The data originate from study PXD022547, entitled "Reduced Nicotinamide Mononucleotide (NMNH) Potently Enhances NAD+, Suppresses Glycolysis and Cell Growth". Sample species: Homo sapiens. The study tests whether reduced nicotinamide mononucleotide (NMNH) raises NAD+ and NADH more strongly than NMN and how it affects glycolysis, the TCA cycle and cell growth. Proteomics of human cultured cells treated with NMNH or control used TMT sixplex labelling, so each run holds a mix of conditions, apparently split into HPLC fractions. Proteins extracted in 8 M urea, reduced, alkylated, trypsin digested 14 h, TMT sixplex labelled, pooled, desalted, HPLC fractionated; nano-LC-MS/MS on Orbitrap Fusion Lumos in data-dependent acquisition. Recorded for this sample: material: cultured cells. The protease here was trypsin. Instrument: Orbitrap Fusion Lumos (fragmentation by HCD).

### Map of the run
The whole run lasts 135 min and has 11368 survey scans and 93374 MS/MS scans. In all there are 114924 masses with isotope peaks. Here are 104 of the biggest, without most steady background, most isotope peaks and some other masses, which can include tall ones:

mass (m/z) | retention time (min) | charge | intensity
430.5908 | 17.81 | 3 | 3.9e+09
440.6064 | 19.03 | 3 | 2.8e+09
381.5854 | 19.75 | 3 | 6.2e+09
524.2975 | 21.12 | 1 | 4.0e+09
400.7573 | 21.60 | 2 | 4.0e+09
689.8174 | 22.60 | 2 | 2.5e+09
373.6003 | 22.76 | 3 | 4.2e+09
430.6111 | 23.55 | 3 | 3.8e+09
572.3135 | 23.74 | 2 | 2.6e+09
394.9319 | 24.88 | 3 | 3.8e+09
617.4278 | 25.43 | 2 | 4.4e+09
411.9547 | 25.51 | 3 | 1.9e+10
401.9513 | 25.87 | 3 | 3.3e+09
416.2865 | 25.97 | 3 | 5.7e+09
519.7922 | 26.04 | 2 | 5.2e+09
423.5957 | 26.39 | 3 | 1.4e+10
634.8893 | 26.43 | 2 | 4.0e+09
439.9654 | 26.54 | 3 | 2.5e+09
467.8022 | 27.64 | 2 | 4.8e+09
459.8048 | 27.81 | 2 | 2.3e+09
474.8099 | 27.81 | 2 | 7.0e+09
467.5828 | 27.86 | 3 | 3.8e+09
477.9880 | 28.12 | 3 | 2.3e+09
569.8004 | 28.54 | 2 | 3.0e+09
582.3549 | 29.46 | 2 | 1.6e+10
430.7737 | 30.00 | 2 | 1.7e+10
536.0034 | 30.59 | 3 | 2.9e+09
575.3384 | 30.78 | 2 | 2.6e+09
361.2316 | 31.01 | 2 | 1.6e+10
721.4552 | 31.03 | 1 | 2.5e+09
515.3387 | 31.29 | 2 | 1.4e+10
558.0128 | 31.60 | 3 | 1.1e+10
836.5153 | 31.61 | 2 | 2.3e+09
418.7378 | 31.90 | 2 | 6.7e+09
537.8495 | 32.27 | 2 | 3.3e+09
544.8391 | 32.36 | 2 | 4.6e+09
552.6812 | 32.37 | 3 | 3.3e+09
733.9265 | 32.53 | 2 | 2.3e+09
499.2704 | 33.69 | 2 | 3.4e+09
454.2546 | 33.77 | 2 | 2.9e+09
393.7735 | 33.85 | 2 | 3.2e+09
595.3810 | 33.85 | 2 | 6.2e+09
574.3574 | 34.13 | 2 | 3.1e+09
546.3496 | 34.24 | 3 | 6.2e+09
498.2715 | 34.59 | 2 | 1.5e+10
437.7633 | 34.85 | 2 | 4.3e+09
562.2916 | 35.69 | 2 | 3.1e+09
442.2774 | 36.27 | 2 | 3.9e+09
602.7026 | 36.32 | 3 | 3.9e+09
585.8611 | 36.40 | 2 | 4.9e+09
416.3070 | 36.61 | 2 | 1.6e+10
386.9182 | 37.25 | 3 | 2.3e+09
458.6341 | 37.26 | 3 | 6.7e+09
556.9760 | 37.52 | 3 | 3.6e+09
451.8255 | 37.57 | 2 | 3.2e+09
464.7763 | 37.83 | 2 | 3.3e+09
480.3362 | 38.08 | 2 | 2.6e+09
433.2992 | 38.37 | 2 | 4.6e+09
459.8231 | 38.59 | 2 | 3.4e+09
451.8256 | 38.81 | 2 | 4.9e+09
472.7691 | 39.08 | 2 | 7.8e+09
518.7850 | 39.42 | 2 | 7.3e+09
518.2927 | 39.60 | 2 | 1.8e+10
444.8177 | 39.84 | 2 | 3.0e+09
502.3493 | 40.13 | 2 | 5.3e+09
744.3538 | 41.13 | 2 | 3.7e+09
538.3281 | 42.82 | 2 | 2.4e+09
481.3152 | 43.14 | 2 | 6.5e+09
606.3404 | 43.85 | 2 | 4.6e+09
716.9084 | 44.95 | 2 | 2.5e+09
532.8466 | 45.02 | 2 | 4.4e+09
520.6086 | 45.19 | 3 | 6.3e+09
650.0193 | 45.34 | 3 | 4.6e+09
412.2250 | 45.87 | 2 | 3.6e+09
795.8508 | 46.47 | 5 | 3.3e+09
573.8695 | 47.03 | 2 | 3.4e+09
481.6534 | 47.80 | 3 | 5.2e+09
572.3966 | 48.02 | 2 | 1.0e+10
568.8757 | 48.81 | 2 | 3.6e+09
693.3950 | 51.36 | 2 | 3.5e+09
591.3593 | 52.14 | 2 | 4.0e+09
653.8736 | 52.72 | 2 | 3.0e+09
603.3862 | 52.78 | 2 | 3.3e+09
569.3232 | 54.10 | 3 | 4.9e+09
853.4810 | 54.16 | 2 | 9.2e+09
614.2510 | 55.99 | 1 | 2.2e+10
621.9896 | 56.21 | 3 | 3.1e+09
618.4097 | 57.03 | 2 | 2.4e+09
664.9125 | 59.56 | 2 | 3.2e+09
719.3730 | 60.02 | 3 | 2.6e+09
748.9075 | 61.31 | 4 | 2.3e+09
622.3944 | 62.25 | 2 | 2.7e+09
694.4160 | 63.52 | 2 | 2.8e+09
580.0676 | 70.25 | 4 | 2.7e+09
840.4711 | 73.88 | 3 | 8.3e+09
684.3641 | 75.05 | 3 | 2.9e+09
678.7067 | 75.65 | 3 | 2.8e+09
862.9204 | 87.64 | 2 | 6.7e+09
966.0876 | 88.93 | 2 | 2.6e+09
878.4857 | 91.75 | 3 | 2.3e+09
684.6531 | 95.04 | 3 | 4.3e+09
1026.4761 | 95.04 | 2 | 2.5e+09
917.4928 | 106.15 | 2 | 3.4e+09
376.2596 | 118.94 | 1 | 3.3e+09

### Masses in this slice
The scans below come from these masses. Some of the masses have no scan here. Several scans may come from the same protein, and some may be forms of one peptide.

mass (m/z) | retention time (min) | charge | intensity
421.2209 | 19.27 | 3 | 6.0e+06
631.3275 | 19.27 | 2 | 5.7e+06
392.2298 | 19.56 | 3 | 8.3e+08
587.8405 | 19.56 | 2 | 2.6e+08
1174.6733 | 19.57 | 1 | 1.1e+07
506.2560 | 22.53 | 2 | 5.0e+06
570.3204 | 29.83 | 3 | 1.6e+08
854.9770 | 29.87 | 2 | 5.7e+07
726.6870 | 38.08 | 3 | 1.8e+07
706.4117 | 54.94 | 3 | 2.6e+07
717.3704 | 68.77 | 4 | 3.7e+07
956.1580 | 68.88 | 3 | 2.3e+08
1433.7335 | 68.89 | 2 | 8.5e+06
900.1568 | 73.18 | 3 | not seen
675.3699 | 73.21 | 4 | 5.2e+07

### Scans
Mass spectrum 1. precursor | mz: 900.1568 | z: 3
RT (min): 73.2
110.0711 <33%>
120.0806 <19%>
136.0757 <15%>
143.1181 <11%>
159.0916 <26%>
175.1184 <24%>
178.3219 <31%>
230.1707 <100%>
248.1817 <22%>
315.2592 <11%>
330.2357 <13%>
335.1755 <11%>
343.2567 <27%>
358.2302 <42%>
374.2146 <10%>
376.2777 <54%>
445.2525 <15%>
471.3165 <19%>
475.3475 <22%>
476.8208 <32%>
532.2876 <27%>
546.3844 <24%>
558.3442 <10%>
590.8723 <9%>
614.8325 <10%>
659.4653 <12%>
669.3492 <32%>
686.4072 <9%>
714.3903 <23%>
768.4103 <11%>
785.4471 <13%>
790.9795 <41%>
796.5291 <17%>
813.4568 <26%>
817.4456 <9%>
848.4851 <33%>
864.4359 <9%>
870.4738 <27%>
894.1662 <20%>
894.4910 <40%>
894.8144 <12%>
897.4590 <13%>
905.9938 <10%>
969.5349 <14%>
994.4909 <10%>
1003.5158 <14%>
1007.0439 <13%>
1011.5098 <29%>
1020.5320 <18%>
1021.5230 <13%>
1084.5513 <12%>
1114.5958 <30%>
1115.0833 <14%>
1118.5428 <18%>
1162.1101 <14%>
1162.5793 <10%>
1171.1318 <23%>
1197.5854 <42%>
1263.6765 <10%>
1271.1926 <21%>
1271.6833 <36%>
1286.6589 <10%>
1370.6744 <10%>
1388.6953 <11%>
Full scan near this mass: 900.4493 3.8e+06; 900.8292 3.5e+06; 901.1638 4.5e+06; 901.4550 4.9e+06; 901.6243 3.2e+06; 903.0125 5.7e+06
Peptide candidates:
#1 (tmt)-QISQMADDTVAELDRHLAVK(tmt), firm, 99%
Ion assignments:
y1 +K(tmt): 376.2777
y2 +V: 475.3475
y3 +A: 546.3844
y4 +L: 659.4653
y4++: 330.2357
y5 +H: 796.5291
y6++ +R: 476.8208
y8++ +LD: 590.8723
y12++: 790.9795
y13++ +D: 848.4851
y14++ +D: 905.9938
y16++ +MA: 1007.0439
y18++ +SQ: 1114.5958
y19++ +I: 1171.1318
b1 +(tmt)-Q: 358.2302
b2 +I: 471.3165
b3 +S: 558.3442
b4 +Q: 686.4072
b5 +M: 817.4456
b7 +AD: 1003.5158
b8 +D: 1118.5428
b19++: 1162.1101
b6-H2O: 870.4738
b16-H2O++: 1011.5098
prec-H2O+++: 894.1662
prec-NH3+++: 894.4910
immonium H: 110.0711
tag ion: 230.1707

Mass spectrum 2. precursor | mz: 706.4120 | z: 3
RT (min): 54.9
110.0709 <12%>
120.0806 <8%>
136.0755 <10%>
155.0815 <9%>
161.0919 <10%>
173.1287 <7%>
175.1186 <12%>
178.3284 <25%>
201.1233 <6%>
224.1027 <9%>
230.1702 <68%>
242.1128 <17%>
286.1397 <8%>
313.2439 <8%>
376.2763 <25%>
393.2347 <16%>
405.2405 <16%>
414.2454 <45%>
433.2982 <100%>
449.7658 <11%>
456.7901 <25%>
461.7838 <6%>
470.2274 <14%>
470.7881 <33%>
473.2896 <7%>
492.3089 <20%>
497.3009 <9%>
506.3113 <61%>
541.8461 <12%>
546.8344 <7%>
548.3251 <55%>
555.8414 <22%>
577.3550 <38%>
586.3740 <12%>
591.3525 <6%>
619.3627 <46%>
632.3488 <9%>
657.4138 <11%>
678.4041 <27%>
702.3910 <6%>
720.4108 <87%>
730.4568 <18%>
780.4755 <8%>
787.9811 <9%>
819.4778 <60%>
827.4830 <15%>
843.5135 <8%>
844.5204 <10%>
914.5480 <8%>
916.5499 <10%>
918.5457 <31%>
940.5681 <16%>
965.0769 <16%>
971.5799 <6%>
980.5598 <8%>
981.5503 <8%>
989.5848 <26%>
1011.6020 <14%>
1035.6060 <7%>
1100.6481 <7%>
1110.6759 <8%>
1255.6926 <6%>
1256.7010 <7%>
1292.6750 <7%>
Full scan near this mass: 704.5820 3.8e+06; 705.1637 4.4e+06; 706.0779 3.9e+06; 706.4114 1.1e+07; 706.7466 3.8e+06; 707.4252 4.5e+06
Peptide candidates:
#1 TSPGSLDK(tmt)IAVVTADGK(tmt), firm, 99%
Ion assignments:
y1 +K(tmt): 376.2763
y2 +G: 433.2982
y3 +D: 548.3251
y4 +A: 619.3627
y5 +T: 720.4108
y6 +V: 819.4778
y7 +V: 918.5457
y8 +A: 989.5848
y11++ +DK(tmt)I: 787.9811
y12++ +L: 844.5204
y14++ +GS: 916.5499
y15++ +P: 965.0769
b3 +TSP: 286.1397
y8-H2O: 971.5799
a2: 161.0919
int PG: 155.0815
int SL-CO: 173.1287
int SL: 201.1233
int SPG-H2O: 224.1027
int SPG: 242.1128
int PGSLD: 470.2274
int DK(tmt): 473.2896
int LDK(tmt): 586.3740
int DK(tmt)IA: 657.4138
int PGSLDK(tmt): 827.4830
tag ion: 230.1702

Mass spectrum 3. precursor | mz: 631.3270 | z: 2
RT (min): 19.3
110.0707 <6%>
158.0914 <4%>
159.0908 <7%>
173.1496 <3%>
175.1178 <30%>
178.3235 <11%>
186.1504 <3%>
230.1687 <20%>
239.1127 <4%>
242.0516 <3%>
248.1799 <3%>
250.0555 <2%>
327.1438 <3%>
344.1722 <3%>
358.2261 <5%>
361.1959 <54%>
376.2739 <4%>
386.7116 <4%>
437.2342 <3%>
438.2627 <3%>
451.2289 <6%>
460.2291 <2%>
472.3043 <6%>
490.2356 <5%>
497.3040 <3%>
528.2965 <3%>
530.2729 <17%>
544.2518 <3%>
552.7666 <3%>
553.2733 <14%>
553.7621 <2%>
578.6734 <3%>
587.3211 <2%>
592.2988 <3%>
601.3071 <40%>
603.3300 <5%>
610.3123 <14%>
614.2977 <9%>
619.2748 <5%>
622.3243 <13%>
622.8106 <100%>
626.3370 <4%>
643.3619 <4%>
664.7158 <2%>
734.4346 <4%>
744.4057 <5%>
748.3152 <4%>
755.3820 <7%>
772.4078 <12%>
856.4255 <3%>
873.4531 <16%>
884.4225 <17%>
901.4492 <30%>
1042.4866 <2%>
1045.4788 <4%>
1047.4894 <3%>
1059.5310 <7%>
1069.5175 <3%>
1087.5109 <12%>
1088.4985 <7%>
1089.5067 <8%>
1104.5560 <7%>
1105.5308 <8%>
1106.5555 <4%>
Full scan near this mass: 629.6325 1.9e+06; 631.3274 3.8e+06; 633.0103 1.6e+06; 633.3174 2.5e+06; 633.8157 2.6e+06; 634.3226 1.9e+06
Peptide candidates:
#1 (tmt)-QREEEWR, firm, 99%
Ion assignments:
y1 +R: 175.1178
y2 +W: 361.1959
y3 +E: 490.2356
y4 +E: 619.2748
y5 +E: 748.3152
b1 +(tmt)-Q: 358.2261
b3 +RE: 643.3619
b4 +E: 772.4078
b4++: 386.7116
b5 +E: 901.4492
b5++: 451.2289
b6 +W: 1087.5109
y1-NH3: 158.0914
y2-NH3: 344.1722
b2-NH3: 497.3040
b3-NH3: 626.3370
b4-NH3: 755.3820
b5-NH3: 884.4225
b6-H2O: 1069.5175
a5: 873.4531
a6: 1059.5310
prec-H2O++: 622.3243
prec-NH3++: 622.8106
immonium W: 159.0908
tag ion: 230.1687

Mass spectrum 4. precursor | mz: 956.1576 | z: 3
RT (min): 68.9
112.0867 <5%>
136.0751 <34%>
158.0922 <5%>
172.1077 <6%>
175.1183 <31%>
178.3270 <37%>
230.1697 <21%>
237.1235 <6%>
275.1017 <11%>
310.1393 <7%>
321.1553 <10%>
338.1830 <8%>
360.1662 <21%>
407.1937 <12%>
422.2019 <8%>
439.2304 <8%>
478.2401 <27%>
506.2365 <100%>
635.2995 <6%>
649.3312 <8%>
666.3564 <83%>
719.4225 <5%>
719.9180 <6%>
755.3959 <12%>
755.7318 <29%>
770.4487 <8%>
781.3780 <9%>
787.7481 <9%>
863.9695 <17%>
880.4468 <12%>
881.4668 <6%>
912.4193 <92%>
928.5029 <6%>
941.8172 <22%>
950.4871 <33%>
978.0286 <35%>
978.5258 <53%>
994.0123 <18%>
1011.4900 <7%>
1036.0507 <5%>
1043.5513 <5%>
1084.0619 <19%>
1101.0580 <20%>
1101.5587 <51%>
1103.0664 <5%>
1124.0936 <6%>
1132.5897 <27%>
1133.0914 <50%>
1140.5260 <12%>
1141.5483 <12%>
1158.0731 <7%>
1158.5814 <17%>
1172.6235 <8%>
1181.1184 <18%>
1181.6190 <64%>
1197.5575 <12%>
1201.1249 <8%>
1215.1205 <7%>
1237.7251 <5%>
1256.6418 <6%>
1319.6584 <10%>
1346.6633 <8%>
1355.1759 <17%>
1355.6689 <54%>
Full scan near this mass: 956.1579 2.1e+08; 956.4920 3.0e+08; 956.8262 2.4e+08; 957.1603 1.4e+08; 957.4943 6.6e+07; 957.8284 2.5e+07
Peptide candidates:
#1 (ac)-SYGRPPPDVEGMTSLK(tmt)VDNLTYR, firm, 99%
Ion assignments:
y1 +R: 175.1183
y2 +Y: 338.1830
y3 +T: 439.2304
y5 +NL: 666.3564
y6 +D: 781.3780
y7 +V: 880.4468
y8 +K(tmt): 1237.7251
y10++ +SL: 719.4225
y13++ +GMT: 863.9695
y14++ +E: 928.5029
y15++ +V: 978.0286
y17++ +PD: 1084.0619
y18++ +P: 1132.5897
y19++ +P: 1181.1184
b4: 506.2365
b8: 912.4193
b9 +V: 1011.4900
b10 +E: 1140.5260
b11 +G: 1197.5575
b16++: 994.0123
b17++ +V: 1043.5513
b18++ +D: 1101.0580
b19++ +N: 1158.0731
b22++ +LTY: 1346.6633
y1-NH3: 158.0922
y2-NH3: 321.1553
y3-NH3: 422.2019
y5-NH3: 649.3312
y18-NH3++: 1124.0936
y19-NH3++: 1172.6235
b2-H2O: 275.1017
b21-NH3++: 1256.6418
a4: 478.2401
prec-NH3+++: 950.4871
int PPD: 310.1393
int PPPD: 407.1937
int PPPDVE: 635.2995
immonium R-NH3: 112.0867
immonium Y: 136.0751
tag ion: 230.1697
y10++ isotope: 719.9180
y15++ isotope: 978.5258
b18++ isotope: 1101.5587
y18++ isotope: 1133.0914
b19++ isotope: 1158.5814

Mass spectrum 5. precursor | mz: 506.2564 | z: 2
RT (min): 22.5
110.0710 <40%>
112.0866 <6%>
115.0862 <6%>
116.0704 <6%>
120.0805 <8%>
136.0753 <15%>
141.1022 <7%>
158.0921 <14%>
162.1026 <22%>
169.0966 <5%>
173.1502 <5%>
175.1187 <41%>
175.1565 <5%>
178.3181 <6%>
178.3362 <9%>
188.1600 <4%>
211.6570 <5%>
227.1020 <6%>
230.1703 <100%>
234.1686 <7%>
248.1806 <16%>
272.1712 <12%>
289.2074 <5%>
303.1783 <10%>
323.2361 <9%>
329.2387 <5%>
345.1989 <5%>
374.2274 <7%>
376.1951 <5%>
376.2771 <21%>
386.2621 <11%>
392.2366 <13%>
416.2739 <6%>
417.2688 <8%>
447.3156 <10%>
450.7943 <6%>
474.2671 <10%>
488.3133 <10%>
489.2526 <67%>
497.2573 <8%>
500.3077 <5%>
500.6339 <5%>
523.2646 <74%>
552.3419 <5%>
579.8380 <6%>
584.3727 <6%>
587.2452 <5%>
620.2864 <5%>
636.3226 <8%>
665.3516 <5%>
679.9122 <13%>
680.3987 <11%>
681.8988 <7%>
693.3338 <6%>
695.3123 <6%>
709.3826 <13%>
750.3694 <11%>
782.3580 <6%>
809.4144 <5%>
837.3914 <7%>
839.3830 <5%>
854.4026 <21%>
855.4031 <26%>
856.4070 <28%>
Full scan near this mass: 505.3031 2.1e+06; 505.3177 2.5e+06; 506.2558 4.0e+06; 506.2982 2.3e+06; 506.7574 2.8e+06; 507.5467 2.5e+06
Peptide candidates:
#1 (tmt)-DGSFNSR, good, 85%
#2 something unlisted, speculative, 15%
Ion assignments:
y1 +R: 175.1187
y3 +NS: 376.1951
y4 +F: 523.2646
b1 +(tmt)-D: 345.1989
b3 +GS: 489.2526
b4 +F: 636.3226
b5 +N: 750.3694
b6 +S: 837.3914
y1-NH3: 158.0921
a2: 374.2274
prec-H2O++: 497.2573
immonium R-NH3: 112.0866
immonium F: 120.0805
tag ion: 230.1703

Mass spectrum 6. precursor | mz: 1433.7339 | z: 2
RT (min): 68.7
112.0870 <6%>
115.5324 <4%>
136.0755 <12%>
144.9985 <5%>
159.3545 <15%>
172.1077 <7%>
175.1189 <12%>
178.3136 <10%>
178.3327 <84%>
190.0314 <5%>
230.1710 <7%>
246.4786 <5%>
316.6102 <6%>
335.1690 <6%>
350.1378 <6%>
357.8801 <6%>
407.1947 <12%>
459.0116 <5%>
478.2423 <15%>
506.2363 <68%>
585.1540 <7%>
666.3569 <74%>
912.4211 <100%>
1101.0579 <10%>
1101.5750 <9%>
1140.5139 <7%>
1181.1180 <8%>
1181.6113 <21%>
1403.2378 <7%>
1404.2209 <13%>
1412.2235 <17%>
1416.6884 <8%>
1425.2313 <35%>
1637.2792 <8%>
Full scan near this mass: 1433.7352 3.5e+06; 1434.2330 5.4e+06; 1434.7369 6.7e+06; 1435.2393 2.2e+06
Same neutral mass as scan 4, in a different charge state and at about the same time. Shared peaks include that scan's b4, b8, b18++, y1, y5 and y19++.
Peptide candidates:
#1 (ac)-SYGRPPPDVEGMTSLK(tmt)VDNLTYR, good, 90%
Ion assignments:
y1 +R: 175.1189
y5: 666.3569
y19++: 1181.1180
b3 +(ac)-SYG: 350.1378
b4 +R: 506.2363
b8: 912.4211
b18++: 1101.0579
a4: 478.2423
prec-NH3++: 1425.2313
int PPPD: 407.1947
immonium R-NH3: 112.0870
immonium Y: 136.0755
tag ion: 230.1710
y19++ isotope: 1181.6113

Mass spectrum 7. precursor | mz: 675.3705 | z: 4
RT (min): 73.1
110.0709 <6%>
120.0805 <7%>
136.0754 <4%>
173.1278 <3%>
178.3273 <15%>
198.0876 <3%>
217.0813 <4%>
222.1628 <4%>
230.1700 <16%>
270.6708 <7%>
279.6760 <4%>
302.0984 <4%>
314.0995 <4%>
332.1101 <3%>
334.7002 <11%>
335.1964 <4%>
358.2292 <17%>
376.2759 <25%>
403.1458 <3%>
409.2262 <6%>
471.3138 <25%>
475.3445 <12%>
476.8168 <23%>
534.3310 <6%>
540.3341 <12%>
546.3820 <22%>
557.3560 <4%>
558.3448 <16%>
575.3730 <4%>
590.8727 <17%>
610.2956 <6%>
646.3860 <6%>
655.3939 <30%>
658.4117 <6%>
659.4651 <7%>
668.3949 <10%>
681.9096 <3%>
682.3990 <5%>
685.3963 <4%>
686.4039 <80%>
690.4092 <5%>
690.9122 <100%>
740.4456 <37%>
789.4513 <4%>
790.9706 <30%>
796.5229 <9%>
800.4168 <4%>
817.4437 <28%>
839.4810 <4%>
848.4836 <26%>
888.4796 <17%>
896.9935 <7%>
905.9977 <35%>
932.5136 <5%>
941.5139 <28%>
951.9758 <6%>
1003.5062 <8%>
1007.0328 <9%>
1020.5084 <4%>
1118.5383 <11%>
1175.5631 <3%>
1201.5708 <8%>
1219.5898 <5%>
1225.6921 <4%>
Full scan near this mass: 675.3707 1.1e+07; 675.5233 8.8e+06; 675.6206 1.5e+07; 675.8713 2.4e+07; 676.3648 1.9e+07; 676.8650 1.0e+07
Same neutral mass as scan 1, in a different charge state and at about the same time. Shared peaks include that scan's y4, y5, y6++, y8++, y12++, y13++, y14++ and y16++.
Peptide candidates:
#1 (tmt)-QISQMADDTVAELDRHLAVK(tmt), firm, 99%
Ion assignments:
y1 +K(tmt): 376.2759
y2 +V: 475.3445
y3 +A: 546.3820
y4 +L: 659.4651
y5 +H: 796.5229
y6++ +R: 476.8168
y7++ +D: 534.3310
y8++ +L: 590.8727
y9++ +E: 655.3939
y10++ +A: 690.9122
y11++ +V: 740.4456
y12++ +T: 790.9706
y13++ +D: 848.4836
y14++ +D: 905.9977
y15++ +A: 941.5139
y16++ +M: 1007.0328
b1 +(tmt)-Q: 358.2292
b2 +I: 471.3138
b3 +S: 558.3448
b4 +Q: 686.4039
b5 +M: 817.4437
b6 +A: 888.4796
b7 +D: 1003.5062
b8 +D: 1118.5383
b9 +T: 1219.5898
b15++: 951.9758
b16++ +H: 1020.5084
y9-H2O++: 646.3860
y10-H2O++: 681.9096
y10-NH3++: 682.3990
y13-H2O++: 839.4810
y14-H2O++: 896.9935
y15-H2O++: 932.5136
b3-H2O: 540.3341
b4-H2O: 668.3949
b5-NH3: 800.4168
b9-H2O: 1201.5708
a4: 658.4117
a5: 789.4513
int DT: 217.0813
int ADD: 302.0984
int DDT-H2O: 314.0995
int DDT: 332.1101
int ADDT: 403.1458
immonium H: 110.0709
tag ion: 230.1700

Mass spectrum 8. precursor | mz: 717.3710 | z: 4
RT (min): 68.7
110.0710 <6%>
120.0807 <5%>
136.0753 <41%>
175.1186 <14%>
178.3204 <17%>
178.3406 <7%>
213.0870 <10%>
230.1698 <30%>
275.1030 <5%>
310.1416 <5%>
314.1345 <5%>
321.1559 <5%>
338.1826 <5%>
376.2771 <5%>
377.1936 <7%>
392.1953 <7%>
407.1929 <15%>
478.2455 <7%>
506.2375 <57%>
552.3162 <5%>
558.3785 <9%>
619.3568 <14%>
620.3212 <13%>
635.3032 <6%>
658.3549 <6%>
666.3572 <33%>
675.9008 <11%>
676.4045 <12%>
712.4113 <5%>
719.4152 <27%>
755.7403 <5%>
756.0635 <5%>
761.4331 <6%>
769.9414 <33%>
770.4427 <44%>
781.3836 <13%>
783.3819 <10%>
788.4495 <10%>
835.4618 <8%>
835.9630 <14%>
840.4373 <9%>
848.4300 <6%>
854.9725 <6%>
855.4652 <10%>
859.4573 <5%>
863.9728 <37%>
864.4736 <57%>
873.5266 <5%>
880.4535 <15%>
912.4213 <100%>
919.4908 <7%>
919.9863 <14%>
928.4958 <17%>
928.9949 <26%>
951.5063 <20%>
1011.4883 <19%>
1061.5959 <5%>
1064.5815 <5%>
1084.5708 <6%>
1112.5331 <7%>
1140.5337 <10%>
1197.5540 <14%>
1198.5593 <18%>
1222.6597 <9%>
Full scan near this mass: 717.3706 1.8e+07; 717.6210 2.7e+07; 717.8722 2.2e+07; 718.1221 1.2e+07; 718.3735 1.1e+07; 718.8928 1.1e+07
Same neutral mass as scan 6, in a different charge state and at about the same time. Recurring here: scan 6's b4, b8, y1 and y5.
Peptide candidates:
#1 (ac)-SYGRPPPDVEGMTSLK(tmt)VDNLTYR, firm, 99%
Ion assignments:
y1 +R: 175.1186
y2 +Y: 338.1826
y4 +LT: 552.3162
y5 +N: 666.3572
y6 +D: 781.3836
y7 +V: 880.4535
y8++ +K(tmt): 619.3568
y9++ +L: 675.9008
y10++ +S: 719.4152
y11++ +T: 769.9414
y12++ +M: 835.4618
y13++ +G: 863.9728
y14++ +E: 928.4958
b4: 506.2375
b8: 912.4213
b9 +V: 1011.4883
b10 +E: 1140.5337
b11 +G: 1197.5540
y2-NH3: 321.1559
y11-NH3++: 761.4331
y13-H2O++: 854.9725
y13-NH3++: 855.4652
y14-H2O++: 919.4908
y14-NH3++: 919.9863
b2-H2O: 275.1030
a10: 1112.5331
int PD: 213.0870
int PPD: 310.1416
int YGR: 377.1936
int PPPD: 407.1929
int SLK(tmt): 558.3785
int PPPDVE: 635.3032
immonium Y: 136.0753
tag ion: 230.1698
y9++ isotope: 676.4045
y11++ isotope: 770.4427
y12++ isotope: 835.9630
y13++ isotope: 864.4736
y14++ isotope: 928.9949
b11 isotope: 1198.5593

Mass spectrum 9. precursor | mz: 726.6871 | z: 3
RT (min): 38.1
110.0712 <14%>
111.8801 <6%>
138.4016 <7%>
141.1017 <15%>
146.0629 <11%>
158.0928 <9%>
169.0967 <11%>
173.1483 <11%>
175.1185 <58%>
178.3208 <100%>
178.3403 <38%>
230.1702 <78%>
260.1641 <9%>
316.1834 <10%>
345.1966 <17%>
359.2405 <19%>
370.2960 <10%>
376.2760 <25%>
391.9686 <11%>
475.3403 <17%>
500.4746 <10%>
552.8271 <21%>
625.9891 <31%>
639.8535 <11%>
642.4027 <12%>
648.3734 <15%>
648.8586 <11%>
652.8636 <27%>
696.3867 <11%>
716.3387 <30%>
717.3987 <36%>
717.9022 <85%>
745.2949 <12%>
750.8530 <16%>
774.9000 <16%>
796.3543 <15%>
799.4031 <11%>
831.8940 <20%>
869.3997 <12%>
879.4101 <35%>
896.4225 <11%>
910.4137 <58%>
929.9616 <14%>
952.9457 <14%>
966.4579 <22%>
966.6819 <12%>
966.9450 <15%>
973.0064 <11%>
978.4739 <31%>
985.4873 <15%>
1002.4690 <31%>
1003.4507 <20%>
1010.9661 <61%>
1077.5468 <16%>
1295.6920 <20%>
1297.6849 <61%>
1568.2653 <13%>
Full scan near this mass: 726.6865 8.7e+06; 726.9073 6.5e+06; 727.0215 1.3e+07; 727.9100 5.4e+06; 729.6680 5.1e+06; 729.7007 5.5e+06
Peptide candidates:
#1 (ac)-MEGNRDEAEK(tmt)C(cam)VEIAR, firm, 99%
Ion assignments:
y1 +R: 175.1185
y3 +IA: 359.2405
y7++: 552.8271
y9++ +AE: 652.8636
y10++ +E: 717.3987
y11++ +D: 774.9000
y14+++ +GNR: 625.9891
b6: 745.2949
b10++: 716.3387
b11++ +C(cam): 796.3543
b13++ +VE: 910.4137
b14++ +I: 966.9450
b15++ +A: 1002.4690
y1-NH3: 158.0928
y14-NH3++: 929.9616
a1: 146.0629
tag ion: 230.1702

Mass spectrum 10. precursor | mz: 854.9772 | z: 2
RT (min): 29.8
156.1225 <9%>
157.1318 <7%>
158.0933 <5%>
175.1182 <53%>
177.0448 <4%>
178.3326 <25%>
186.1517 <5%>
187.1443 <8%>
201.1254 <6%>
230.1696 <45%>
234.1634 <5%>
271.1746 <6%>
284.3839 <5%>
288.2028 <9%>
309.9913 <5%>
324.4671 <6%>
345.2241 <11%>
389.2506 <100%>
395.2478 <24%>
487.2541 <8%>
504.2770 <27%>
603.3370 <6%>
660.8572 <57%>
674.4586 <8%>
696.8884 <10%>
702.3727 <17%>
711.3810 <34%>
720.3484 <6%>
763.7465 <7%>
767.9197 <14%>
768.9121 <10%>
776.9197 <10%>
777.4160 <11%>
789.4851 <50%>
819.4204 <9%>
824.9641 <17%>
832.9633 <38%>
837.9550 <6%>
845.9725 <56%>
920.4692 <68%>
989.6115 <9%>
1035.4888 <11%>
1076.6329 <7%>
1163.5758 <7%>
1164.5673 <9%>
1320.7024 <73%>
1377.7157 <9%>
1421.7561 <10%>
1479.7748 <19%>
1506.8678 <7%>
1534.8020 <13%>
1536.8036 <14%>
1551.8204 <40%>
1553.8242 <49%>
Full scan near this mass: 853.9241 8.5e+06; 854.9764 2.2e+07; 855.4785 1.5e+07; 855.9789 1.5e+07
Peptide candidates:
#1 (tmt)-SK(tmt)DTVSEDTIR, firm, 99%
Ion assignments:
y1 +R: 175.1182
y2 +I: 288.2028
y3 +T: 389.2506
y4 +D: 504.2770
y6 +SE: 720.3484
y7 +V: 819.4204
y8 +T: 920.4692
y9 +D: 1035.4888
y10++ +K(tmt): 696.8884
b2 +(tmt)-SK(tmt): 674.4586
b3 +D: 789.4851
b5 +TV: 989.6115
b6 +S: 1076.6329
b7++ +E: 603.3370
b8 +D: 1320.7024
b8++: 660.8572
b9 +T: 1421.7561
b9++: 711.3810
b10++ +I: 767.9197
y1-NH3: 158.0933
y2-NH3: 271.1746
y4-NH3: 487.2541
b9-H2O++: 702.3727
prec-H2O++: 845.9725
tag ion: 230.1696

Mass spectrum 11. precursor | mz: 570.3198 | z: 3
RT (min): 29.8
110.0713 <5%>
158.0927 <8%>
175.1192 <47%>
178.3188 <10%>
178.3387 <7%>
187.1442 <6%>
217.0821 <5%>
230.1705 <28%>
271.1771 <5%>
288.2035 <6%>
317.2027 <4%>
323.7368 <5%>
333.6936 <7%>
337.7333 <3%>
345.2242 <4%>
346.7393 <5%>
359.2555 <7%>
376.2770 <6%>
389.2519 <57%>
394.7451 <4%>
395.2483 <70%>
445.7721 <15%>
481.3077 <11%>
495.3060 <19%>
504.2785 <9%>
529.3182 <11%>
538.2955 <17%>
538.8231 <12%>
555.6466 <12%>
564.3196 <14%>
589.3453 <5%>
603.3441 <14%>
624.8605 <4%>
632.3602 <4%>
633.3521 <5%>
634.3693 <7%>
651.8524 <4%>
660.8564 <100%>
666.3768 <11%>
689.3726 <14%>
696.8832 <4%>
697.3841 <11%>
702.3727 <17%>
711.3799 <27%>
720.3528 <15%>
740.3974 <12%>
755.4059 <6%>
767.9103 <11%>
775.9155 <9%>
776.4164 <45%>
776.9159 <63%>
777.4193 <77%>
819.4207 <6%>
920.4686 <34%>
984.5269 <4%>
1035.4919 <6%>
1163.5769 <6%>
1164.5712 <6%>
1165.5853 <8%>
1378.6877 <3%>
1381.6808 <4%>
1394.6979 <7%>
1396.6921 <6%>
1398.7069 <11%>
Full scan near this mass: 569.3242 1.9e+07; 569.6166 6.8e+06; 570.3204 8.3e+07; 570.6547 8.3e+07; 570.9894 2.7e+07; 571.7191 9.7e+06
Same neutral mass as scan 10, in a different charge state and at about the same time. The peaks in common include that scan's y2, y3, y4, y6, y7, y8, y9 and y10++.
Peptide candidates:
#1 (tmt)-SK(tmt)DTVSEDTIR, firm, 99%
Ion assignments:
y1 +R: 175.1192
y2 +I: 288.2035
y3 +T: 389.2519
y4 +D: 504.2785
y6 +SE: 720.3528
y7 +V: 819.4207
y8 +T: 920.4686
y9 +D: 1035.4919
y10++ +K(tmt): 696.8832
b1 +(tmt)-S: 317.2027
b2++ +K(tmt): 337.7333
b3++ +D: 395.2483
b4++ +T: 445.7721
b5++ +V: 495.3060
b6++ +S: 538.8231
b7++ +E: 603.3441
b8++ +D: 660.8564
b9++ +T: 711.3799
y1-NH3: 158.0927
y2-NH3: 271.1771
b8-H2O++: 651.8524
b9-H2O++: 702.3727
prec-H2O+++: 564.3196
int DT: 217.0821
tag ion: 230.1705

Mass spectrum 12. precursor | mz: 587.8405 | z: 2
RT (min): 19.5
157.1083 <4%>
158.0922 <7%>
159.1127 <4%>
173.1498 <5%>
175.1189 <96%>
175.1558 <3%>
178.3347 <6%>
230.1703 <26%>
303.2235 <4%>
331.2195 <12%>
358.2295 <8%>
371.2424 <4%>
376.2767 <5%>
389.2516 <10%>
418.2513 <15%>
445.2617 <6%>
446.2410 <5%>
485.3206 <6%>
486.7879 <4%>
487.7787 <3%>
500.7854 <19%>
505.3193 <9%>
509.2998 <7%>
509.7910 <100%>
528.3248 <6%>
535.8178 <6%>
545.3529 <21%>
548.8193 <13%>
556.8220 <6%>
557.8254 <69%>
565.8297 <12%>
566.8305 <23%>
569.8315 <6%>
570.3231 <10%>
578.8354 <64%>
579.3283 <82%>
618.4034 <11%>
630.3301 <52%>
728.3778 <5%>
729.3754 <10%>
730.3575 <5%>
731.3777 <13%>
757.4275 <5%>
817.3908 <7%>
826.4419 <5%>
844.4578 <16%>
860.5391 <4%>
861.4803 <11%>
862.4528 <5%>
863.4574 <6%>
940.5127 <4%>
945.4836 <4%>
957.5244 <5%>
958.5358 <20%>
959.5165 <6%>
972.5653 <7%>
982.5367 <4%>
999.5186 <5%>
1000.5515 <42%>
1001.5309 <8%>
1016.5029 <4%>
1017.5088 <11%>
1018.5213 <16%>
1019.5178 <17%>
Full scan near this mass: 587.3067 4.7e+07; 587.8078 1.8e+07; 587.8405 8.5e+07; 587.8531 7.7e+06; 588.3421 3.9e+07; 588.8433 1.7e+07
Peptide candidates:
#1 (tmt)-TSPDTLRR, good, 95%
Ion assignments:
y1 +R: 175.1189
y4 +TLR: 545.3529
y6 +PD: 757.4275
b1 +(tmt)-T: 331.2195
b2 +S: 418.2513
b4 +PD: 630.3301
b5 +T: 731.3777
b6 +L: 844.4578
b7 +R: 1000.5515
b7++: 500.7854
y1-H2O: 157.1083
y1-NH3: 158.0922
y4-NH3: 528.3248
b6-H2O: 826.4419
a1: 303.2235
a7: 972.5653
prec-H2O++: 578.8354
prec-NH3++: 579.3283
int TLR: 371.2424
tag ion: 230.1703

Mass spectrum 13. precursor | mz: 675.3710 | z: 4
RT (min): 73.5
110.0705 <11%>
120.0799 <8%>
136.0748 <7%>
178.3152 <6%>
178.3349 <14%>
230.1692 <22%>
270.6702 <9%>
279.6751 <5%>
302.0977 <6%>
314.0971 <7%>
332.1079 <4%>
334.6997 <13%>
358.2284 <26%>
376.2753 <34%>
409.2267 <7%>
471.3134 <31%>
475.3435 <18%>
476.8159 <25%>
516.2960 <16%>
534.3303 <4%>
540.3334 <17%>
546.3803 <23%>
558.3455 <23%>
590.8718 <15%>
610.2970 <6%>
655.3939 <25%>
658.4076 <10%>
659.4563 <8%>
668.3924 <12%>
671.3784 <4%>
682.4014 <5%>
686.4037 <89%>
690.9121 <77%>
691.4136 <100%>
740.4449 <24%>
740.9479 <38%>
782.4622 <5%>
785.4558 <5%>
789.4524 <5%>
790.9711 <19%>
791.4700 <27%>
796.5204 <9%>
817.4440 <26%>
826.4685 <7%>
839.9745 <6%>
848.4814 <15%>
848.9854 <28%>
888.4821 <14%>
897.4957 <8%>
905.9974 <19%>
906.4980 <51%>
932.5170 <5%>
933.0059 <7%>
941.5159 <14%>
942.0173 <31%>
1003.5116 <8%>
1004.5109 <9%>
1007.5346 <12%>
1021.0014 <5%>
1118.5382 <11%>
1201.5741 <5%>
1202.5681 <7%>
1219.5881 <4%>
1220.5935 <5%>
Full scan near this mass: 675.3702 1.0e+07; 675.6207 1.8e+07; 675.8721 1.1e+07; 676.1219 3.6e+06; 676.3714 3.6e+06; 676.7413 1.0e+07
Same precursor as scan 7 and at about the same time. The peaks in common include that scan's y8++, y9++, y10++, y11++, y12++, y13++, y14++ and y15++.
Peptide candidates:
#1 (tmt)-QISQMADDTVAELDRHLAVK(tmt), firm, 99%
Ion assignments:
y1 +K(tmt): 376.2753
y2 +V: 475.3435
y3 +A: 546.3803
y5 +HL: 796.5204
y6++ +R: 476.8159
y7++ +D: 534.3303
y8++ +L: 590.8718
y9++ +E: 655.3939
y10++ +A: 690.9121
y11++ +V: 740.4449
y12++ +T: 790.9711
y13++ +D: 848.4814
y14++ +D: 905.9974
y15++ +A: 941.5159
b1 +(tmt)-Q: 358.2284
b2 +I: 471.3134
b3 +S: 558.3455
b4 +Q: 686.4037
b5 +M: 817.4440
b6 +A: 888.4821
b7 +D: 1003.5116
b8 +D: 1118.5382
b9 +T: 1219.5881
y10-NH3++: 682.4014
y12-NH3++: 782.4622
y13-NH3++: 839.9745
y15-H2O++: 932.5170
y15-NH3++: 933.0059
b3-H2O: 540.3334
b4-H2O: 668.3924
b9-H2O: 1201.5741
a4: 658.4076
a5: 789.4524
int ADD: 302.0977
int DDT-H2O: 314.0971
int DDT: 332.1079
immonium H: 110.0705
tag ion: 230.1692
y10++ isotope: 691.4136
y11++ isotope: 740.9479
y12++ isotope: 791.4700
y13++ isotope: 848.9854
b7 isotope: 1004.5109
b9-H2O isotope: 1202.5681
b9 isotope: 1220.5935

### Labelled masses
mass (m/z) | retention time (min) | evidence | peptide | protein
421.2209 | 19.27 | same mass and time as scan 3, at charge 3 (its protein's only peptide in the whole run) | (tmt)-QREEEWR | CDC37L1 (rests on one peptide)
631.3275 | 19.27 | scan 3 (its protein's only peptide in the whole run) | (tmt)-QREEEWR | CDC37L1 (rests on one peptide)
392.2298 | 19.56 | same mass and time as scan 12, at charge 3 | (tmt)-TSPDTLRR | SRSF2
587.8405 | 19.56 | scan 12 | (tmt)-TSPDTLRR | SRSF2
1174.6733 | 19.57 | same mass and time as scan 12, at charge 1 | (tmt)-TSPDTLRR | SRSF2
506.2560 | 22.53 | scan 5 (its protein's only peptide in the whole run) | (tmt)-DGSFNSR | SLFN13 (rests on one peptide)
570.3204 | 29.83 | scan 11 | (tmt)-SK(tmt)DTVSEDTIR | MRRF
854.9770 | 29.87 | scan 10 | (tmt)-SK(tmt)DTVSEDTIR | MRRF
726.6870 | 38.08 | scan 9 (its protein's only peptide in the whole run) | (ac)-MEGNRDEAEK(tmt)C(cam)VEIAR | DNAJB14 (rests on one peptide)
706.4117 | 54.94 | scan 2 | TSPGSLDK(tmt)IAVVTADGK(tmt) | MRRF
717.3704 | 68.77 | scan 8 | (ac)-SYGRPPPDVEGMTSLK(tmt)VDNLTYR | SRSF2
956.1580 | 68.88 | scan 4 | (ac)-SYGRPPPDVEGMTSLK(tmt)VDNLTYR | SRSF2
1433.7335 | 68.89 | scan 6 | (ac)-SYGRPPPDVEGMTSLK(tmt)VDNLTYR | SRSF2
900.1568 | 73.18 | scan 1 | (tmt)-QISQMADDTVAELDRHLAVK(tmt) | MRRF
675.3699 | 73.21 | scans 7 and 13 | (tmt)-QISQMADDTVAELDRHLAVK(tmt) | MRRF

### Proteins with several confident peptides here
- Scans 1, 2, 7, 10, 11 and 13: 3 peptides of Ribosome-recycling factor, mitochondrial (MRRF, Q96E11). These scans cover residues 111-127, 222-232 and 237-256 of its 262 residues.
- Scans 4, 6, 8 and 12: 2 peptides of Serine/arginine-rich splicing factor 2 (SRSF2, Q01130). These scans cover residues 2-32 of its 221 residues.